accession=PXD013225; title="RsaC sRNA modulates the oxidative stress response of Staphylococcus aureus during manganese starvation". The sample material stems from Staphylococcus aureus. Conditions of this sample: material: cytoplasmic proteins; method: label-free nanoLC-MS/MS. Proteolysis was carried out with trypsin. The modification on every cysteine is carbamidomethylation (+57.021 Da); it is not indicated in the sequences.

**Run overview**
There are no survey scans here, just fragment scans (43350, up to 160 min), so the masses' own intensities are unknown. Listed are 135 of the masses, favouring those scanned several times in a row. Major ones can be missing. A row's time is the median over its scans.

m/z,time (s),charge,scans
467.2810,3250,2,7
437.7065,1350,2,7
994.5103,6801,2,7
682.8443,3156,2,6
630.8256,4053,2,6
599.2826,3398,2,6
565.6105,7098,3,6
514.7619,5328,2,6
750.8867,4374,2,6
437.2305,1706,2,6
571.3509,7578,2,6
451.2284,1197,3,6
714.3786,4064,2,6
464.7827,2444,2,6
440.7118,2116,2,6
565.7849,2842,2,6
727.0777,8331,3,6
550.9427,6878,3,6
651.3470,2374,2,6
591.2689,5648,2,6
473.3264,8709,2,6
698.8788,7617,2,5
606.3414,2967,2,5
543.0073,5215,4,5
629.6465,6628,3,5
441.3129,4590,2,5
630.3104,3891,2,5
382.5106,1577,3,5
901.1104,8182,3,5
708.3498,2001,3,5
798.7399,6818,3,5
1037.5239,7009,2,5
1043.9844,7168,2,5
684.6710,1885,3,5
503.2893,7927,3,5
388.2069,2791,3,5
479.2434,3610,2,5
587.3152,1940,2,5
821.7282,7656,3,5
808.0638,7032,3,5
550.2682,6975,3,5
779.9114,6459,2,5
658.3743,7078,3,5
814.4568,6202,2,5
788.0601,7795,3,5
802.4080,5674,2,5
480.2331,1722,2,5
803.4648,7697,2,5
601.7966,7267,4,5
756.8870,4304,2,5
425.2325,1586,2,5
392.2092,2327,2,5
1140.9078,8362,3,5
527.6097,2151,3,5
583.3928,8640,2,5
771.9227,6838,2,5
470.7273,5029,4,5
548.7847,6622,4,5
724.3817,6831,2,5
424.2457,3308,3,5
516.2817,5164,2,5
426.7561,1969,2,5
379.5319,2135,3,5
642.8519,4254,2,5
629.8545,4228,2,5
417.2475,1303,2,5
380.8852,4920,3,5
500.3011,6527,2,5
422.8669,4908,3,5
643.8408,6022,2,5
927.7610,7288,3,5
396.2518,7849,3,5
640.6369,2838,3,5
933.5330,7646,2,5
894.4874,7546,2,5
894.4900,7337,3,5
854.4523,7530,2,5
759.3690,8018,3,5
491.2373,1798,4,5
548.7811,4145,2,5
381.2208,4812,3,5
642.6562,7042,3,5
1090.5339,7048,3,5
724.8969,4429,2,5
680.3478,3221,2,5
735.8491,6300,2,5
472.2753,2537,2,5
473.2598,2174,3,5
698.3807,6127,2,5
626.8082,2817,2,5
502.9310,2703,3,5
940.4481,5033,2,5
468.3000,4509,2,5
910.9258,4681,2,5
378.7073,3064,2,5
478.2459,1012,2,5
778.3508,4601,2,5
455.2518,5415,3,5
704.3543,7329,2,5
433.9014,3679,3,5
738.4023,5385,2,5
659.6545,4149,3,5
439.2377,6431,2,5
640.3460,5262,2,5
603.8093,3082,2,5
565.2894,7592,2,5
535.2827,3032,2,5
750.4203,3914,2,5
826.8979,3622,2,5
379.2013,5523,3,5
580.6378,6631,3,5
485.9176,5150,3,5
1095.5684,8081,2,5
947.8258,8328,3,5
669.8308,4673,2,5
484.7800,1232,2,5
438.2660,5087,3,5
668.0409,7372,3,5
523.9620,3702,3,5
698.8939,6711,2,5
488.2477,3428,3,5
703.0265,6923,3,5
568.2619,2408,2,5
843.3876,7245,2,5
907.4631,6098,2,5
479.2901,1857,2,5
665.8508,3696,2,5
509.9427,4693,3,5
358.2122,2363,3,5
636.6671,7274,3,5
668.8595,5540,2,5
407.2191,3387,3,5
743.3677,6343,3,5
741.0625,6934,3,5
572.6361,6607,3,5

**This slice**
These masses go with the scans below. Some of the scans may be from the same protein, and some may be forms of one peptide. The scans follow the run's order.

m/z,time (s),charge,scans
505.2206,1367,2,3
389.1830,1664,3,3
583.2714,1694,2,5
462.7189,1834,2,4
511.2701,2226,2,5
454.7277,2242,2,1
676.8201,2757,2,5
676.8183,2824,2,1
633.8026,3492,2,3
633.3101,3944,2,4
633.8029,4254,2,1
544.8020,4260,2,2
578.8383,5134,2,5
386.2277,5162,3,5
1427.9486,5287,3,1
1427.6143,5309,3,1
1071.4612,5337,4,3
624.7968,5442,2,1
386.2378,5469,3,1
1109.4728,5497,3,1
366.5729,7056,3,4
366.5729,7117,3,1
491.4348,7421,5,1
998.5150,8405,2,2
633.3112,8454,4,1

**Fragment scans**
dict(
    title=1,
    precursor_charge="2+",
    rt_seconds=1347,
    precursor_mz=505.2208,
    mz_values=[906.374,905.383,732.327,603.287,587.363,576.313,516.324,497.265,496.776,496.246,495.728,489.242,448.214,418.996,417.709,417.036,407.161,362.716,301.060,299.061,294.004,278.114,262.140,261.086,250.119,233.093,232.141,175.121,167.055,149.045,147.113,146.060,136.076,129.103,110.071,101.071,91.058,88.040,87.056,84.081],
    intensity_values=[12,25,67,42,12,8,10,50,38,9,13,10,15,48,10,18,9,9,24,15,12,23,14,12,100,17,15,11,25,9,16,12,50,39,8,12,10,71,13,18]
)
Assignment: NYENQEGR - firm
Assigned peaks: a1 (87.056), immonium Q (101.071), immonium Y (136.076), y1 (175.121), y2 (232.141), a2 (250.119), b2-NH3 (261.086), b2 (278.114), b3 (407.161), y4 (489.242), y5 (603.287), y6 (732.327)

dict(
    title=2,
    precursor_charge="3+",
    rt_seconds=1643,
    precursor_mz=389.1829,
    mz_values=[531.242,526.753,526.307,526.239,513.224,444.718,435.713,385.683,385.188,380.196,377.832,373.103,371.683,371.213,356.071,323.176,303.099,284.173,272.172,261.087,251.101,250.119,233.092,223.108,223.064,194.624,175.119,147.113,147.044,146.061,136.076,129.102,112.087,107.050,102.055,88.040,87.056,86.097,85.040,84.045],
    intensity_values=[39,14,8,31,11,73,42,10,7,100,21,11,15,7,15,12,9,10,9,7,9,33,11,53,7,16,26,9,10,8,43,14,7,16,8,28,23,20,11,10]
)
Assignment: NYENQEGRR - firm
Assigned peaks: immonium E-H2O (84.045), a1 (87.056), immonium E (102.055), immonium R-NH3 (112.087), immonium Y (136.076), y1 (175.119), y3++ (194.624), a2 (250.119), b2-NH3 (261.087), y5++ (323.176), y3-NH3 (371.213), y6-NH3++ (371.683), y6++ (380.196), y7-H2O++ (435.713), y7++ (444.718)

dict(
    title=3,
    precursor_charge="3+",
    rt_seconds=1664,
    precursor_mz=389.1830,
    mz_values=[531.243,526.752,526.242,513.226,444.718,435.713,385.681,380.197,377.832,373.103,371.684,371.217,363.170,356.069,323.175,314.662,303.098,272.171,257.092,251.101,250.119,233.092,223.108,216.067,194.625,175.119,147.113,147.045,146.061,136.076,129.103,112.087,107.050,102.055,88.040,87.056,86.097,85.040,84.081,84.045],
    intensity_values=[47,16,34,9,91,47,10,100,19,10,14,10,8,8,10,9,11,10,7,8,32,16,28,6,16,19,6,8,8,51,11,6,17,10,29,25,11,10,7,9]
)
Same precursor as scan 2 and at about the same time. Shared peaks include that scan's y1, y3++, y5++, y6++ and y7++.
Assignment: NYENQEGRR - firm
Assigned peaks: immonium E-H2O (84.045), a1 (87.056), immonium E (102.055), immonium R-NH3 (112.087), immonium Y (136.076), y1 (175.119), y3++ (194.625), a2 (250.119), y5-NH3++ (314.662), y5++ (323.175), y3-NH3 (371.217), y6-NH3++ (371.684), y6++ (380.197), y7-H2O++ (435.713), y7++ (444.718)

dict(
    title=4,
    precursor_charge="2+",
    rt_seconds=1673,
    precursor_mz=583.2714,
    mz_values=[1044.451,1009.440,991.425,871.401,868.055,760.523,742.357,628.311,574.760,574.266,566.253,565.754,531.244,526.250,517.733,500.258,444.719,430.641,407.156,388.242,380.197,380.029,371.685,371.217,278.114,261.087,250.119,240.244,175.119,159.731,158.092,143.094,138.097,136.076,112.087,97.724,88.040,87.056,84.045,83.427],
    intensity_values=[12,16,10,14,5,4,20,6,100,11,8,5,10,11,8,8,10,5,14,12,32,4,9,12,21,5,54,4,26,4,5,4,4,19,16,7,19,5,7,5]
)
The same neutral mass as scan 3, at another charge and at about the same time. The peaks in common include scan 3's y1, y6++ and y7++.
Assignment: NYENQEGRR - firm
Assigned peaks: immonium E-H2O (84.045), a1 (87.056), immonium R-NH3 (112.087), immonium Y (136.076), y1-NH3 (158.092), y1 (175.119), a2 (250.119), b2-NH3 (261.087), b2 (278.114), y3-NH3 (371.217), y6-NH3++ (371.685), y6++ (380.197), y3 (388.242), b3 (407.156), y7++ (444.719), y4-NH3 (500.258), y8-NH3++ (517.733), y8++ (526.250), parent-H2O++ (574.266), parent-NH3++ (574.760), y5-NH3 (628.311), y6-NH3 (742.357), y7-NH3 (871.401), b8 (991.425)

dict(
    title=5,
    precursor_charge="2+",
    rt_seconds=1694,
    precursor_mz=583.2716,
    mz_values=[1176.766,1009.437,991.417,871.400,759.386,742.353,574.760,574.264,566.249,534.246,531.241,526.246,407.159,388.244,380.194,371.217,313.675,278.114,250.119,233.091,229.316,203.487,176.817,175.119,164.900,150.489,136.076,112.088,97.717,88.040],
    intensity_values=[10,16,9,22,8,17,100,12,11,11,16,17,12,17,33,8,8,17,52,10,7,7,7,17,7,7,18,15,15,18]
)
Same precursor as scan 4 and at about the same time. The peaks in common include that scan's b2, b3, b8, y1, y3, y6++ and y8++.
Assignment: NYENQEGRR - firm
Assigned peaks: immonium R-NH3 (112.088), immonium Y (136.076), y1 (175.119), a2 (250.119), b2 (278.114), y3-NH3 (371.217), y6++ (380.194), y3 (388.244), b3 (407.159), y8++ (526.246), parent-H2O++ (574.264), parent-NH3++ (574.760), y6-NH3 (742.353), y6 (759.386), y7-NH3 (871.400), b8 (991.417)

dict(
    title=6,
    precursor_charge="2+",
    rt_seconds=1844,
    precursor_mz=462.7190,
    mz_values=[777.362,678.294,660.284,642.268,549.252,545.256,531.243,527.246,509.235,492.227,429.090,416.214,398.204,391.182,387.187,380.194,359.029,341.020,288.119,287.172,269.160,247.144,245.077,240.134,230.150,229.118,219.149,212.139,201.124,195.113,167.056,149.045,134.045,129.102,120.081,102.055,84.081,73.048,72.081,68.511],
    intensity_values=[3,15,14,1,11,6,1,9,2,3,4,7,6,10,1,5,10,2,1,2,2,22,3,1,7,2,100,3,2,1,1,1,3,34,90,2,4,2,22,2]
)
Assignment: FVEGTKED - firm
Assigned peaks: immonium V (72.081), immonium K-NH3 (84.081), immonium E (102.055), immonium F (120.081), y1 (134.045), internal VE-CO (201.124), internal TK-H2O (212.139), a2 (219.149), internal VE (229.118), internal TK (230.150), y2-H2O (245.077), b2 (247.144), internal GTK-H2O (269.160), internal GTK (287.172), internal EGT (288.119), internal VEGT (387.187), y3 (391.182), internal EGTK (416.214), y4 (492.227), y5-H2O (531.243), y5 (549.252), y6-H2O (660.284), y6 (678.294), y7 (777.362)

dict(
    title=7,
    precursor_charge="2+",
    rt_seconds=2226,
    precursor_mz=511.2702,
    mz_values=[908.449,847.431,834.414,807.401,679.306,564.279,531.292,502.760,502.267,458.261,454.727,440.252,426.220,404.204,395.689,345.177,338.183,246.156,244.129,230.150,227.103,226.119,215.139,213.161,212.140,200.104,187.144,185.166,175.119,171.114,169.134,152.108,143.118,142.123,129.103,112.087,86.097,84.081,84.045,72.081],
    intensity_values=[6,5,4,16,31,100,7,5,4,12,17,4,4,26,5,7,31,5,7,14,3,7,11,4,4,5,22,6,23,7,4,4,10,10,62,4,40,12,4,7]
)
Assignment: LTKDPEYR - firm
Assigned peaks: immonium E-H2O (84.045), immonium K-NH3 (84.081), immonium L/I (86.097), immonium R-NH3 (112.087), y1 (175.119), a2 (187.144), internal TK-H2O (212.140), b2 (215.139), internal PE (227.103), internal TK (230.150), internal KD (244.129), y2 (338.183), internal TKD (345.177), y6-NH3++ (395.689), y6++ (404.204), b4-H2O (440.252), y7++ (454.727), b4 (458.261), parent-H2O++ (502.267), parent-NH3++ (502.760), y4 (564.279), y5 (679.306), y6 (807.401), y7 (908.449)

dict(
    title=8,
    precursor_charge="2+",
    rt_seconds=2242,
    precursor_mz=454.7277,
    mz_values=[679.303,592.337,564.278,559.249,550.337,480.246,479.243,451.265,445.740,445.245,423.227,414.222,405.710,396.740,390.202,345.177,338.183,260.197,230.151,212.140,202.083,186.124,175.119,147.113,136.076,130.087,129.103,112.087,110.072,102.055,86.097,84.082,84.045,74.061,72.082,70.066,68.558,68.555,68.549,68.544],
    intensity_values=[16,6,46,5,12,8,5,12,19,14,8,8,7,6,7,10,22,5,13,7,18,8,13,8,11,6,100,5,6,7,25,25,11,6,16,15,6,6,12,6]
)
Compared with scan 7, the neutral mass is about 113.08 Da lighter. Shared peaks include that scan's y1, y2, y4 and y5. Shifted by that mass: that scan's b4 to 345.177 (b3 here).
Assignment: TKDPEYR - good
Assigned peaks: immonium P (70.066), a1 (74.061), immonium E-H2O (84.045), immonium K-NH3 (84.082), immonium E (102.055), immonium R-NH3 (112.087), immonium Y (136.076), y1 (175.119), b2-H2O (212.140), b2 (230.151), y2 (338.183), b3 (345.177), y4 (564.278), y5 (679.303)

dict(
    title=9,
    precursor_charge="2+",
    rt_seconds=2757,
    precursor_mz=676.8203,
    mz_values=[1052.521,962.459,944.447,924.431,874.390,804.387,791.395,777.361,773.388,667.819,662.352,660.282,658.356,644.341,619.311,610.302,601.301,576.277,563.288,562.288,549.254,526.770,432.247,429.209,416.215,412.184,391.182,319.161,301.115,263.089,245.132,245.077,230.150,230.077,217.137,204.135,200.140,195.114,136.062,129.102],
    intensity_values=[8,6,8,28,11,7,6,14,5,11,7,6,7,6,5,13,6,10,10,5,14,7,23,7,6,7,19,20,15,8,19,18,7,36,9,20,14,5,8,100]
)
Against scan 6, the neutral mass is about 428.20 Da heavier. Shared peaks include that scan's y3, y5 and y7.
Assignment: DNAKFVEGTKED - firm
Assigned peaks: internal AK (200.140), b2 (230.077), internal TK (230.150), y2-H2O (245.077), y2 (263.089), b3 (301.115), y3 (391.182), b4-NH3 (412.184), internal EGTK (416.215), b4 (429.209), y9++ (526.770), y5 (549.254), y10++ (562.288), b5 (576.277), b11-H2O++ (601.301), b11++ (610.302), y11++ (619.311), y6-H2O (660.282), parent-H2O++ (667.819), y7 (777.361), b7 (804.387), y8 (924.431), b9-H2O (944.447), b9 (962.459), y9 (1052.521)

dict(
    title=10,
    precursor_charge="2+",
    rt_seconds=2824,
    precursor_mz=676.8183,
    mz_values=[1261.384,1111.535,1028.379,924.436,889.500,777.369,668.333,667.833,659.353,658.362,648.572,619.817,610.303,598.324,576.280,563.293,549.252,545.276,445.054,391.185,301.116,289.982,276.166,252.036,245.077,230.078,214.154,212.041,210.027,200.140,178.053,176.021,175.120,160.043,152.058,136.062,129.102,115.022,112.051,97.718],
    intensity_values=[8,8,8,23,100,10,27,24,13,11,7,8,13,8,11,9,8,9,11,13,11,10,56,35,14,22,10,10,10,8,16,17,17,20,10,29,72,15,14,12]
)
The same precursor as scan 9. The peaks in common include scan 9's b2, b3, b5, b11++, y3, y5, y7 and y8.
Assignment: DNAKFVEGTKED - firm
Assigned peaks: b2 (230.078), y2-H2O (245.077), b3 (301.116), y3 (391.185), y5 (549.252), b5 (576.280), b11++ (610.303), y7 (777.369), y8 (924.436)

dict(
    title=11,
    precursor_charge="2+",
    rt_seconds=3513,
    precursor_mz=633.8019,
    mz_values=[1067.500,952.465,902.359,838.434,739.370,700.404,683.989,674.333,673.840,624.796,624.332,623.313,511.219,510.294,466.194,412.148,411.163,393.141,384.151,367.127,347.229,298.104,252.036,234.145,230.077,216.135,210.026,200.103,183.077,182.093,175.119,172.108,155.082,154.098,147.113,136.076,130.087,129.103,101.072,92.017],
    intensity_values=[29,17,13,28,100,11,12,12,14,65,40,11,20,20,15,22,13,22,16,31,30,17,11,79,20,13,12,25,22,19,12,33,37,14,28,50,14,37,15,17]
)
Assignment: QADNVN[+0.9840]NYLSK - good; QADNVNN[+0.9840]YLSK - speculative
Assigned peaks, assuming the first: a1 (101.072), y1-H2O (129.103), y1-NH3 (130.087), immonium Y (136.076), y1 (147.113), a2 (172.108), b2-H2O (182.093), b2-NH3 (183.077), b2 (200.103), y2-H2O (216.135), internal DN (230.077), y2 (234.145), b3-NH3 (298.104), y3 (347.229), internal N[+0.9840]NY (393.141), b4-H2O (411.163), b4-NH3 (412.148), y4 (510.294), b5-NH3 (511.219), y5 (624.332), parent-H2O++ (624.796), y6 (739.370), y7 (838.434), b8-H2O (902.359), y8 (952.465), y9 (1067.500)

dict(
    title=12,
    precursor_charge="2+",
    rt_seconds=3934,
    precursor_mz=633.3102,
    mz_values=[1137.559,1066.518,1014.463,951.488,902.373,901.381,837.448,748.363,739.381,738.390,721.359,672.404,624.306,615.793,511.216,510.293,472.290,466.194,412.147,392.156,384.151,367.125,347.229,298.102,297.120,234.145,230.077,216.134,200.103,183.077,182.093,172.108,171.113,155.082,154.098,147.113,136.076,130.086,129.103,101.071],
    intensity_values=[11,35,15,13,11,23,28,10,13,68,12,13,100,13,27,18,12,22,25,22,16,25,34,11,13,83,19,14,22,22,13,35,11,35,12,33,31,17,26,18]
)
Against scan 11, the neutral mass is about 0.98 Da lighter. The peaks in common include that scan's b2, y1, y2, y3 and y4. Shifted by that mass: scan 11's y7 to 837.448, y8 to 951.488, y9 to 1066.518.
Assignment: QADNVNNYLSK - firm
Assigned peaks: a1 (101.071), y1-H2O (129.103), y1-NH3 (130.086), immonium Y (136.076), y1 (147.113), a2 (172.108), b2-H2O (182.093), b2-NH3 (183.077), b2 (200.103), y2-H2O (216.134), internal DN (230.077), y2 (234.145), b3-H2O (297.120), b3-NH3 (298.102), y3 (347.229), internal NNY (392.156), b4-NH3 (412.147), y4 (510.293), b5-NH3 (511.216), parent-H2O++ (624.306), y6-NH3 (721.359), y7 (837.448), b8-H2O (901.381), b8-NH3 (902.373), y8 (951.488), b9-H2O (1014.463), y9 (1066.518), y10 (1137.559)

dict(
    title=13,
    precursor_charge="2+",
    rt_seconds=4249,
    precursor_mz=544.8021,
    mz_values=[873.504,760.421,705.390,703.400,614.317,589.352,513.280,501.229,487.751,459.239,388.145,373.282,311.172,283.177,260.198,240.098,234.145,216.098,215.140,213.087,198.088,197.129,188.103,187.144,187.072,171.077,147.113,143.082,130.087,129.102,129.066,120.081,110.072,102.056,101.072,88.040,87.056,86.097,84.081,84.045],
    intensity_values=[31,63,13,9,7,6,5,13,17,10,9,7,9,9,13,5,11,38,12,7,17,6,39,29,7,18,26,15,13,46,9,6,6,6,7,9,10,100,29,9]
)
Assignment: NTLGNTDIIK - firm
Assigned peaks: immonium K-NH3 (84.081), immonium L/I (86.097), a1 (87.056), immonium D (88.040), y1-H2O (129.102), y1-NH3 (130.087), y1 (147.113), internal TL-CO (187.144), a2 (188.103), internal TL-H2O (197.129), b2-H2O (198.088), internal TL (215.140), b2 (216.098), y2 (260.198), b3-H2O (311.172), y3 (373.282), internal GNTD (388.145), y5 (589.352), y6 (703.400), y7 (760.421), y8 (873.504)

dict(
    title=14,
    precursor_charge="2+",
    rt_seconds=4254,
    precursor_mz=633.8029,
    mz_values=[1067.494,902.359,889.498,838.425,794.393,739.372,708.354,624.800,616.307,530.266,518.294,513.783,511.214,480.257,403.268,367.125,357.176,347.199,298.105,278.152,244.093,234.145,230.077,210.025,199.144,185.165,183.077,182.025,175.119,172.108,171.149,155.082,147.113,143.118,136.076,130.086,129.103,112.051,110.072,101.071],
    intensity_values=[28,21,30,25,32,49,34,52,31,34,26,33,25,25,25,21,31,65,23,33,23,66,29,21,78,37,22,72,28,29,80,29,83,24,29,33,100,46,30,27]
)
Same precursor as scan 11, but 12 min later. Recurring here: that scan's y1, y2, y6, y7 and y9.
Assignment: QADNVN[+0.9840]NYLSK - tentative; QADNVNN[+0.9840]YLSK - tentative
Assigned peaks, assuming the first: a1 (101.071), y1-H2O (129.103), y1-NH3 (130.086), immonium Y (136.076), y1 (147.113), a2 (172.108), b2-NH3 (183.077), y2 (234.145), b3-NH3 (298.105), b5-NH3 (511.214), parent-H2O++ (624.800), y6 (739.372), y7 (838.425), b8-H2O (902.359), y9 (1067.494)

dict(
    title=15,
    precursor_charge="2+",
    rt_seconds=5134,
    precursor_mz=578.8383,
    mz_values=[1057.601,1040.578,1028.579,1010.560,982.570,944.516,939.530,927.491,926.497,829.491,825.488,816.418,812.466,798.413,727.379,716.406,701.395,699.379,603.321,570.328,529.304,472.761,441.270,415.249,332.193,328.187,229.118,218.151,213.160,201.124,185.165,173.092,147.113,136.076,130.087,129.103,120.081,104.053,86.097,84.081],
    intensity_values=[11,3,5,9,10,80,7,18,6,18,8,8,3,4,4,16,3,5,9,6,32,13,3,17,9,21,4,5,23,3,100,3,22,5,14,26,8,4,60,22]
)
Assignment: VIDLLRDNAK - firm
Assigned peaks: immonium K-NH3 (84.081), immonium L/I (86.097), y1-H2O (129.103), y1-NH3 (130.087), y1 (147.113), a2 (185.165), y2-NH3 (201.124), b2 (213.160), y2 (218.151), internal ID (229.118), b3 (328.187), y3 (332.193), y7++ (415.249), b4 (441.270), y8++ (472.761), y9++ (529.304), parent-NH3++ (570.328), y5 (603.321), y6-NH3 (699.379), y6 (716.406), y7-NH3 (812.466), b7 (825.488), y7 (829.491), y8-H2O (926.497), y8-NH3 (927.491), b8 (939.530), y8 (944.516), a9 (982.570), b9 (1010.560), y9-NH3 (1040.578), y9 (1057.601)

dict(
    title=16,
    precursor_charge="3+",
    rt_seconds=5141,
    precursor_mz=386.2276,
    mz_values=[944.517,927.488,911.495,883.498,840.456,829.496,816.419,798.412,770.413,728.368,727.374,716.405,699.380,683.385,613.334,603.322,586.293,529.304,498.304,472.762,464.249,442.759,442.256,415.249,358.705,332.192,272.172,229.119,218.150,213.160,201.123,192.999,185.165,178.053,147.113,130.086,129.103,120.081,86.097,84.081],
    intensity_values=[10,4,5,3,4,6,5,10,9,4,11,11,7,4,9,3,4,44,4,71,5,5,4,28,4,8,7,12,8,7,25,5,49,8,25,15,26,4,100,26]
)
Same neutral mass as scan 15, in a different charge state and at about the same time. The peaks in common include scan 15's y3, y5, y6, y7, y7++, y8, y8++ and y9++.
Assignment: VIDLLRDNAK - firm
Assigned peaks: immonium K-NH3 (84.081), immonium L/I (86.097), y1-H2O (129.103), y1-NH3 (130.086), y1 (147.113), a2 (185.165), y2-NH3 (201.123), b2 (213.160), y2 (218.150), internal ID (229.119), y3 (332.192), y6++ (358.705), y7++ (415.249), y8-NH3++ (464.249), y8++ (472.762), internal DLLR (498.304), y9++ (529.304), y5-NH3 (586.293), y5 (603.322), y6-NH3 (699.380), y6 (716.405), y7 (829.496), y8-NH3 (927.488), y8 (944.517)

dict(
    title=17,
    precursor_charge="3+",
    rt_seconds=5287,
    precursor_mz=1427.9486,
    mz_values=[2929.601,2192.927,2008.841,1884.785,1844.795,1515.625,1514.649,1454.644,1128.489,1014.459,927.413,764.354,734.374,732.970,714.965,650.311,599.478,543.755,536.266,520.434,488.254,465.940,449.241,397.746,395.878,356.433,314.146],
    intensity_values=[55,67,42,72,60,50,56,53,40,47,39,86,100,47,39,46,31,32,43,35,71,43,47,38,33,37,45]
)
Assignment: NAQQN[+0.9840]GGQRQQNEFQDYGQGFGGQQSGQNNSYNNSSNTK as its M+1 isotope - tentative; NAQQNGGQRQQN[+0.9840]EFQDYGQGFGGQQSGQNNSYNNSSNTK as its M+1 isotope - speculative
Assigned peaks, assuming the first: b3 (314.146), y4 (449.241), y5 (536.266), y6 (650.311), y7 (764.354), y8 (927.413), y9 (1014.459), y10 (1128.489), b13 (1454.644), y14 (1514.649), b16 (1844.795), y18 (1884.785), b37-NH3++ (2008.841), b19 (2192.927)

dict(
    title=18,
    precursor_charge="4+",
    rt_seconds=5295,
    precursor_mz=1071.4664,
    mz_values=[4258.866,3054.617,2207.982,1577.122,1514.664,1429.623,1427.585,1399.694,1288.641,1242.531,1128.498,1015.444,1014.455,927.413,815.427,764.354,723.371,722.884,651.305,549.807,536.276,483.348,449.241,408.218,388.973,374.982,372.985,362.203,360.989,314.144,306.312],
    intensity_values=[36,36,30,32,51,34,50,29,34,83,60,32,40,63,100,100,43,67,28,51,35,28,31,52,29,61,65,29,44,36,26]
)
Assignment: NAQQN[+0.9840]GGQRQQNEFQDYGQGFGGQQSGQNNSYNNSSNTK as its M+2 isotope - speculative; NAQQNGGQRQQNEFQDYGQGFGGQQSGQNNSYNNSSNTK as its M+3 isotope - speculative; NAQQNGGQRQQN[+0.9840]EFQDYGQGFGGQQSGQNNSYNNSSNTK as its M+2 isotope - speculative
Assigned peaks, assuming the first: b3 (314.144), y3 (362.203), y4 (449.241), y5 (536.276), y7 (764.354), y8 (927.413), y9 (1014.455), y10 (1128.498), y11 (1242.531), b26++ (1427.585), y14 (1514.664)

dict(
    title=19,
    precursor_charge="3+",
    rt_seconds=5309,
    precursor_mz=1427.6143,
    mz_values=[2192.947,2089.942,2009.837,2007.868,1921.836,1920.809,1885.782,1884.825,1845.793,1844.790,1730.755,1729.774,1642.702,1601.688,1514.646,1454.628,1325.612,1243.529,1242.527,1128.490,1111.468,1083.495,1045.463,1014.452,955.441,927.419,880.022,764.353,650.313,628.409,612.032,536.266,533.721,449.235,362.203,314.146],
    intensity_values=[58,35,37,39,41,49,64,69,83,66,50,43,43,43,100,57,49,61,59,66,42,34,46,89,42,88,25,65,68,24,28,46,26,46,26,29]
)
Assignment: NAQQNGGQR[+0.9840]QQNEFQDYGQGFGGQQSGQNNSYNNSSNTK - fair; NAQQN[+0.9840]GGQRQQNEFQDYGQGFGGQQSGQNNSYNNSSNTK - speculative
Assigned peaks, assuming the first: b3 (314.146), y3 (362.203), y4 (449.235), y5 (536.266), y6 (650.313), y7 (764.353), y8 (927.419), b9 (955.441), y9 (1014.452), b10 (1083.495), y10-NH3 (1111.468), y10 (1128.490), y11 (1242.527), y11 isotope (1243.529), b12 (1325.612), b13 (1454.628), y14 (1514.646), b14 (1601.688), y15 (1642.702), b15 (1729.774), b16 (1844.790), b16 isotope (1845.793), y18 (1884.825), b17 (2007.868), b19 (2192.947)

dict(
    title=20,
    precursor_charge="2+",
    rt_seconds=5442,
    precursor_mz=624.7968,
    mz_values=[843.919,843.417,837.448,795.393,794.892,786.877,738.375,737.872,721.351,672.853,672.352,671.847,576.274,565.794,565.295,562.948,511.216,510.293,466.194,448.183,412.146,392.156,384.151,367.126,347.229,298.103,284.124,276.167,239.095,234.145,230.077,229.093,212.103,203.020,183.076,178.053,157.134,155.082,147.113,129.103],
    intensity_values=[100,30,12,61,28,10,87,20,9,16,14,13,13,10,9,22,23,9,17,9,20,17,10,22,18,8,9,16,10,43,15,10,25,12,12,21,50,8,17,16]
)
Compared with scan 12, the neutral mass is about 17.03 Da lighter. The peaks in common include that scan's y1, y2, y3, y4 and y7. Shifted by that mass: that scan's b2 to 183.076.
Assignment: [-17.0265]-QADNVNNYLSK - firm
Assigned peaks: y1-H2O (129.103), y1 (147.113), a2 (155.082), b2 (183.076), y2 (234.145), b3 (298.103), y3 (347.229), a4 (384.151), internal NNY (392.156), b4 (412.146), y4 (510.293), b5 (511.216), y6-NH3 (721.351), y6 (738.375), y7 (837.448)

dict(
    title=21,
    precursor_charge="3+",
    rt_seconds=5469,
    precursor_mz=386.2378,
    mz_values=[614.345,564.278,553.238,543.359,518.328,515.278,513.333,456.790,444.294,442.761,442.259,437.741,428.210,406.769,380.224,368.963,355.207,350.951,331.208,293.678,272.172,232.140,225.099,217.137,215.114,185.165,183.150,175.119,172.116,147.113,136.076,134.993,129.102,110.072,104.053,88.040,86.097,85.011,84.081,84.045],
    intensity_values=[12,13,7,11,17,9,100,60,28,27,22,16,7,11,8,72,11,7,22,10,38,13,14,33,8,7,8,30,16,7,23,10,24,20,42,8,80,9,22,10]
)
Assignment: MLNRVVLVGR - firm
Assigned peaks: immonium L/I (86.097), immonium M (104.053), y1 (175.119), y2-NH3 (215.114), a2 (217.137), y2 (232.140), y3 (331.208), y4 (444.294), y8++ (456.790), y9++ (513.333), b4 (515.278), y5 (543.359), b5 (614.345)

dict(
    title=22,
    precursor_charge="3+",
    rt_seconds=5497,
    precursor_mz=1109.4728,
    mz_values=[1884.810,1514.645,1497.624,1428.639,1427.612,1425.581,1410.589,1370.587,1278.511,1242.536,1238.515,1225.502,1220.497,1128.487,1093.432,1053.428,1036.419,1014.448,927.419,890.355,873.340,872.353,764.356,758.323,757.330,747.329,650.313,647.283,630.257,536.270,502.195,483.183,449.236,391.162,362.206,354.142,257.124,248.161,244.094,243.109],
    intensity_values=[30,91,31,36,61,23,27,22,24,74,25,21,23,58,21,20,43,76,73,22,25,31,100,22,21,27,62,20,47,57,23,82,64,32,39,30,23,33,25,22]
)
Assignment: QQNEFQDYGQGFGGQQSGQNNSYNNSSNTK - firm
Assigned peaks: internal QN (243.109), internal NE (244.094), y2 (248.161), b2 (257.124), b3-NH3 (354.142), y3 (362.206), internal NEF (391.162), y4 (449.236), b4-NH3 (483.183), y5 (536.270), b5-NH3 (630.257), b5 (647.283), y6 (650.313), y7-NH3 (747.329), b6-H2O (757.330), b6-NH3 (758.323), y7 (764.356), b7-H2O (872.353), b7-NH3 (873.340), b7 (890.355), y8 (927.419), y9 (1014.448), b8 (1053.428), b9-NH3 (1093.432), y10 (1128.487), b10-H2O (1220.497), y11-NH3 (1225.502), b10 (1238.515), y11 (1242.536), b11-NH3 (1278.511), y12 (1370.587), y13-NH3 (1410.589), b12-NH3 (1425.581), y13 (1427.612), y14-NH3 (1497.624), y14 (1514.645), y18 (1884.810)

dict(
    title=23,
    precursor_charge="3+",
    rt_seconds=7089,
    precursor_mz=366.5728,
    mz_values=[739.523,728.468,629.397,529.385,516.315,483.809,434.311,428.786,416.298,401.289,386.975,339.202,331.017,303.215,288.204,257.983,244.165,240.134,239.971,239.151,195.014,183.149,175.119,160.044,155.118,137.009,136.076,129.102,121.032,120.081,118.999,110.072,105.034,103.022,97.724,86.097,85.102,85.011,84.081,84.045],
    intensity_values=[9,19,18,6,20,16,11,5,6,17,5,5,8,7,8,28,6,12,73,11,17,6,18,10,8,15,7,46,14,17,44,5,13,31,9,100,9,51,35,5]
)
Assignment: IQKVIDLLR - firm
Assigned peaks: immonium Q-NH3 (84.045), immonium K-NH3 (84.081), immonium L/I (86.097), y1 (175.119), y2 (288.204), y3 (401.289), y7++ (428.786), y8-H2O++ (483.809), y4 (516.315), y5 (629.397), y6 (728.468)

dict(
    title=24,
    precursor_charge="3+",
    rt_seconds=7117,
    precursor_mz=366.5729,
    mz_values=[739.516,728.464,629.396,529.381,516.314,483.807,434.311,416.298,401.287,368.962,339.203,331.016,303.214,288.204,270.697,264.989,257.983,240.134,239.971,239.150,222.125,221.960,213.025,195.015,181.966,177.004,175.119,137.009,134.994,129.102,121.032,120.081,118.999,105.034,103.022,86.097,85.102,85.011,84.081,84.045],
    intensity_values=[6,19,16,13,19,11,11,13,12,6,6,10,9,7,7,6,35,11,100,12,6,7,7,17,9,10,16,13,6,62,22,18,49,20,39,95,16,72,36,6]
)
The same precursor as scan 23 and at about the same time. The peaks in common include scan 23's y1, y2, y3, y4, y5 and y6.
Assignment: IQKVIDLLR - firm
Assigned peaks: immonium Q-NH3 (84.045), immonium K-NH3 (84.081), immonium L/I (86.097), y1 (175.119), y2 (288.204), y3 (401.287), y8-H2O++ (483.807), y4 (516.314), y5 (629.396), y6 (728.464)

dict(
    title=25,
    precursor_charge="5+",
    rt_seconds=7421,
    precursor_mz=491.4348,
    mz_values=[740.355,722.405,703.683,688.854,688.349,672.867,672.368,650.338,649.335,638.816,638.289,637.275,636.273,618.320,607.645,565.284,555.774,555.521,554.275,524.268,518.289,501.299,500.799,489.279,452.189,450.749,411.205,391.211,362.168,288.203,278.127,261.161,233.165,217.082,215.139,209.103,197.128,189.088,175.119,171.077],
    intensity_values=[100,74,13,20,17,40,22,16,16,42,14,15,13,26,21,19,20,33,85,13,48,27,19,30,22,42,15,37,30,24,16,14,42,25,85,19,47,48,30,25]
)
Assignment: SEESNSHLGHVFNDGPKESGGLR - good
Assigned peaks: y1 (175.119), a2 (189.088), b2 (217.082), y2 (288.203), y9++ (450.749), y5 (489.279), y11++ (565.284), y6 (618.320), y12++ (638.816), y13++ (688.349), y13++ isotope (688.854)

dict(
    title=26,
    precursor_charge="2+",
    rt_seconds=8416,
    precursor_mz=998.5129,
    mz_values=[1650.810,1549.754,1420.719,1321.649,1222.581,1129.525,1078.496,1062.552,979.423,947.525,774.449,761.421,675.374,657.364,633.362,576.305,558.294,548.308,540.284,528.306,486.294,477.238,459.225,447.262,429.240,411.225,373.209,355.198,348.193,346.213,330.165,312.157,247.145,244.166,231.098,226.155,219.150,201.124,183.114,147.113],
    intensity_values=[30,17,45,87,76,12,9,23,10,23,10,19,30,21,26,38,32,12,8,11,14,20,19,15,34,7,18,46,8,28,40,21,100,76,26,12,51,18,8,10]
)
Assignment: VFVTEVVCDSVQFLEPK - firm
Assigned peaks: y1 (147.113), internal VT-H2O (183.114), internal VT (201.124), a2 (219.150), y2-H2O (226.155), internal TE (231.098), y2 (244.166), b2 (247.145), internal VTE-H2O (312.157), internal VTE (330.165), b3 (346.213), internal FVT (348.193), y3-H2O (355.198), y3 (373.209), b4 (447.262), internal FVTE (477.238), y4 (486.294), a5 (548.308), b5-H2O (558.294), b5 (576.305), y5 (633.362), b6-H2O (657.364), b6 (675.374), y6 (761.421), b7 (774.449), y8 (947.525), y9 (1062.552), y10 (1222.581), y11 (1321.649), y12 (1420.719), y13 (1549.754), y14 (1650.810)

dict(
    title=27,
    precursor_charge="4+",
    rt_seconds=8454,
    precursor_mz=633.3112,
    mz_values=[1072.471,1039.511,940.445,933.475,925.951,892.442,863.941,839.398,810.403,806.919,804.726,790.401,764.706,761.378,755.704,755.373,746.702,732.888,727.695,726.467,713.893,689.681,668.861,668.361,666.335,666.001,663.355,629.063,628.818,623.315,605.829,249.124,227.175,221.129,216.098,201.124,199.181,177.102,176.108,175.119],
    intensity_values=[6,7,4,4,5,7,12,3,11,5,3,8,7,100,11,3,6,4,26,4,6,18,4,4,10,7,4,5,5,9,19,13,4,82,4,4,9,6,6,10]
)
Assignment: TFTNAQGEREADFINCVVFRR - good
Assigned peaks: y1 (175.119), internal TN (216.098), a2 (221.129), b2 (249.124), y9++ (605.829), y15+++ (623.315), parent-H2O++++ (628.818), parent-NH3++++ (629.063), y16+++ (666.001), y16+++ isotope (666.335), y17+++ (689.681), y18+++ (727.695), y19+++ (761.378), y20+++ (810.403), y15-NH3++ (925.951), y7-NH3 (933.475)

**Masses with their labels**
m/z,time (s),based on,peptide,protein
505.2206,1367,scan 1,NYENQEGR,ssbA
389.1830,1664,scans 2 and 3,NYENQEGRR,ssbA
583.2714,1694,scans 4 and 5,NYENQEGRR,ssbA
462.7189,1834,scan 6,FVEGTKED,tig
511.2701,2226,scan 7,LTKDPEYR,ssbA
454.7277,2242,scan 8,TKDPEYR,ssbA
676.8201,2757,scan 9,DNAKFVEGTKED,tig
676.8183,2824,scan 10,DNAKFVEGTKED,tig
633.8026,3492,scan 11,QADNVN[+0.9840]NYLSK (site uncertain),ssbA
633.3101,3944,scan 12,QADNVNNYLSK,ssbA
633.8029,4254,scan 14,QADNVN[+0.9840]NYLSK (site uncertain),ssbA
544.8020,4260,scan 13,NTLGNTDIIK,tig
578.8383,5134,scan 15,VIDLLRDNAK,tig
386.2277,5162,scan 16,VIDLLRDNAK,tig
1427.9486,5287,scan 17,NAQQN[+0.9840]GGQRQQNEFQDYGQGFGGQQSGQNNSYNNSSNTK as its M+1 isotope (uncertain),"ssbA, if the peptide is right"
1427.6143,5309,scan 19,NAQQNGGQR[+0.9840]QQNEFQDYGQGFGGQQSGQNNSYNNSSNTK (site uncertain),ssbA
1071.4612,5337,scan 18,NAQQN[+0.9840]GGQRQQNEFQDYGQGFGGQQSGQNNSYNNSSNTK as its M+2 isotope (only a guess),"ssbA, if the peptide is right"
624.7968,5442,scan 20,[-17.0265]-QADNVNNYLSK,ssbA
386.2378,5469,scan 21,MLNRVVLVGR,ssbA
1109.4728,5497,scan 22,QQNEFQDYGQGFGGQQSGQNNSYNNSSNTK,ssbA
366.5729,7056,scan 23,IQKVIDLLR,tig
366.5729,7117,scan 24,IQKVIDLLR,tig
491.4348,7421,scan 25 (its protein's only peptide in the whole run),SEESNSHLGHVFNDGPKESGGLR,msrB (rests on one peptide)
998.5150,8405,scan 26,VFVTEVVCDSVQFLEPK,ssbA
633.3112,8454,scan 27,TFTNAQGEREADFINCVVFRR,ssbA

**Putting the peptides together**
- Scans 1, 2, 3, 4, 5, 7, 8, 11, 12, 14, 19, 20, 21, 22, 26 and 27: 10 peptides of Single-stranded DNA-binding protein (ssbA, A0A0D1JHQ1). These scans cover residues 1-18, 36-67 and 81-145 of its 167 residues. Scans 17 and 18 may belong here too.
- Scans 6, 9, 10, 13, 15, 16, 23 and 24: 5 peptides of Trigger factor (tig, P66934). These scans cover residues 399-408 and 413-433 of its 433 residues.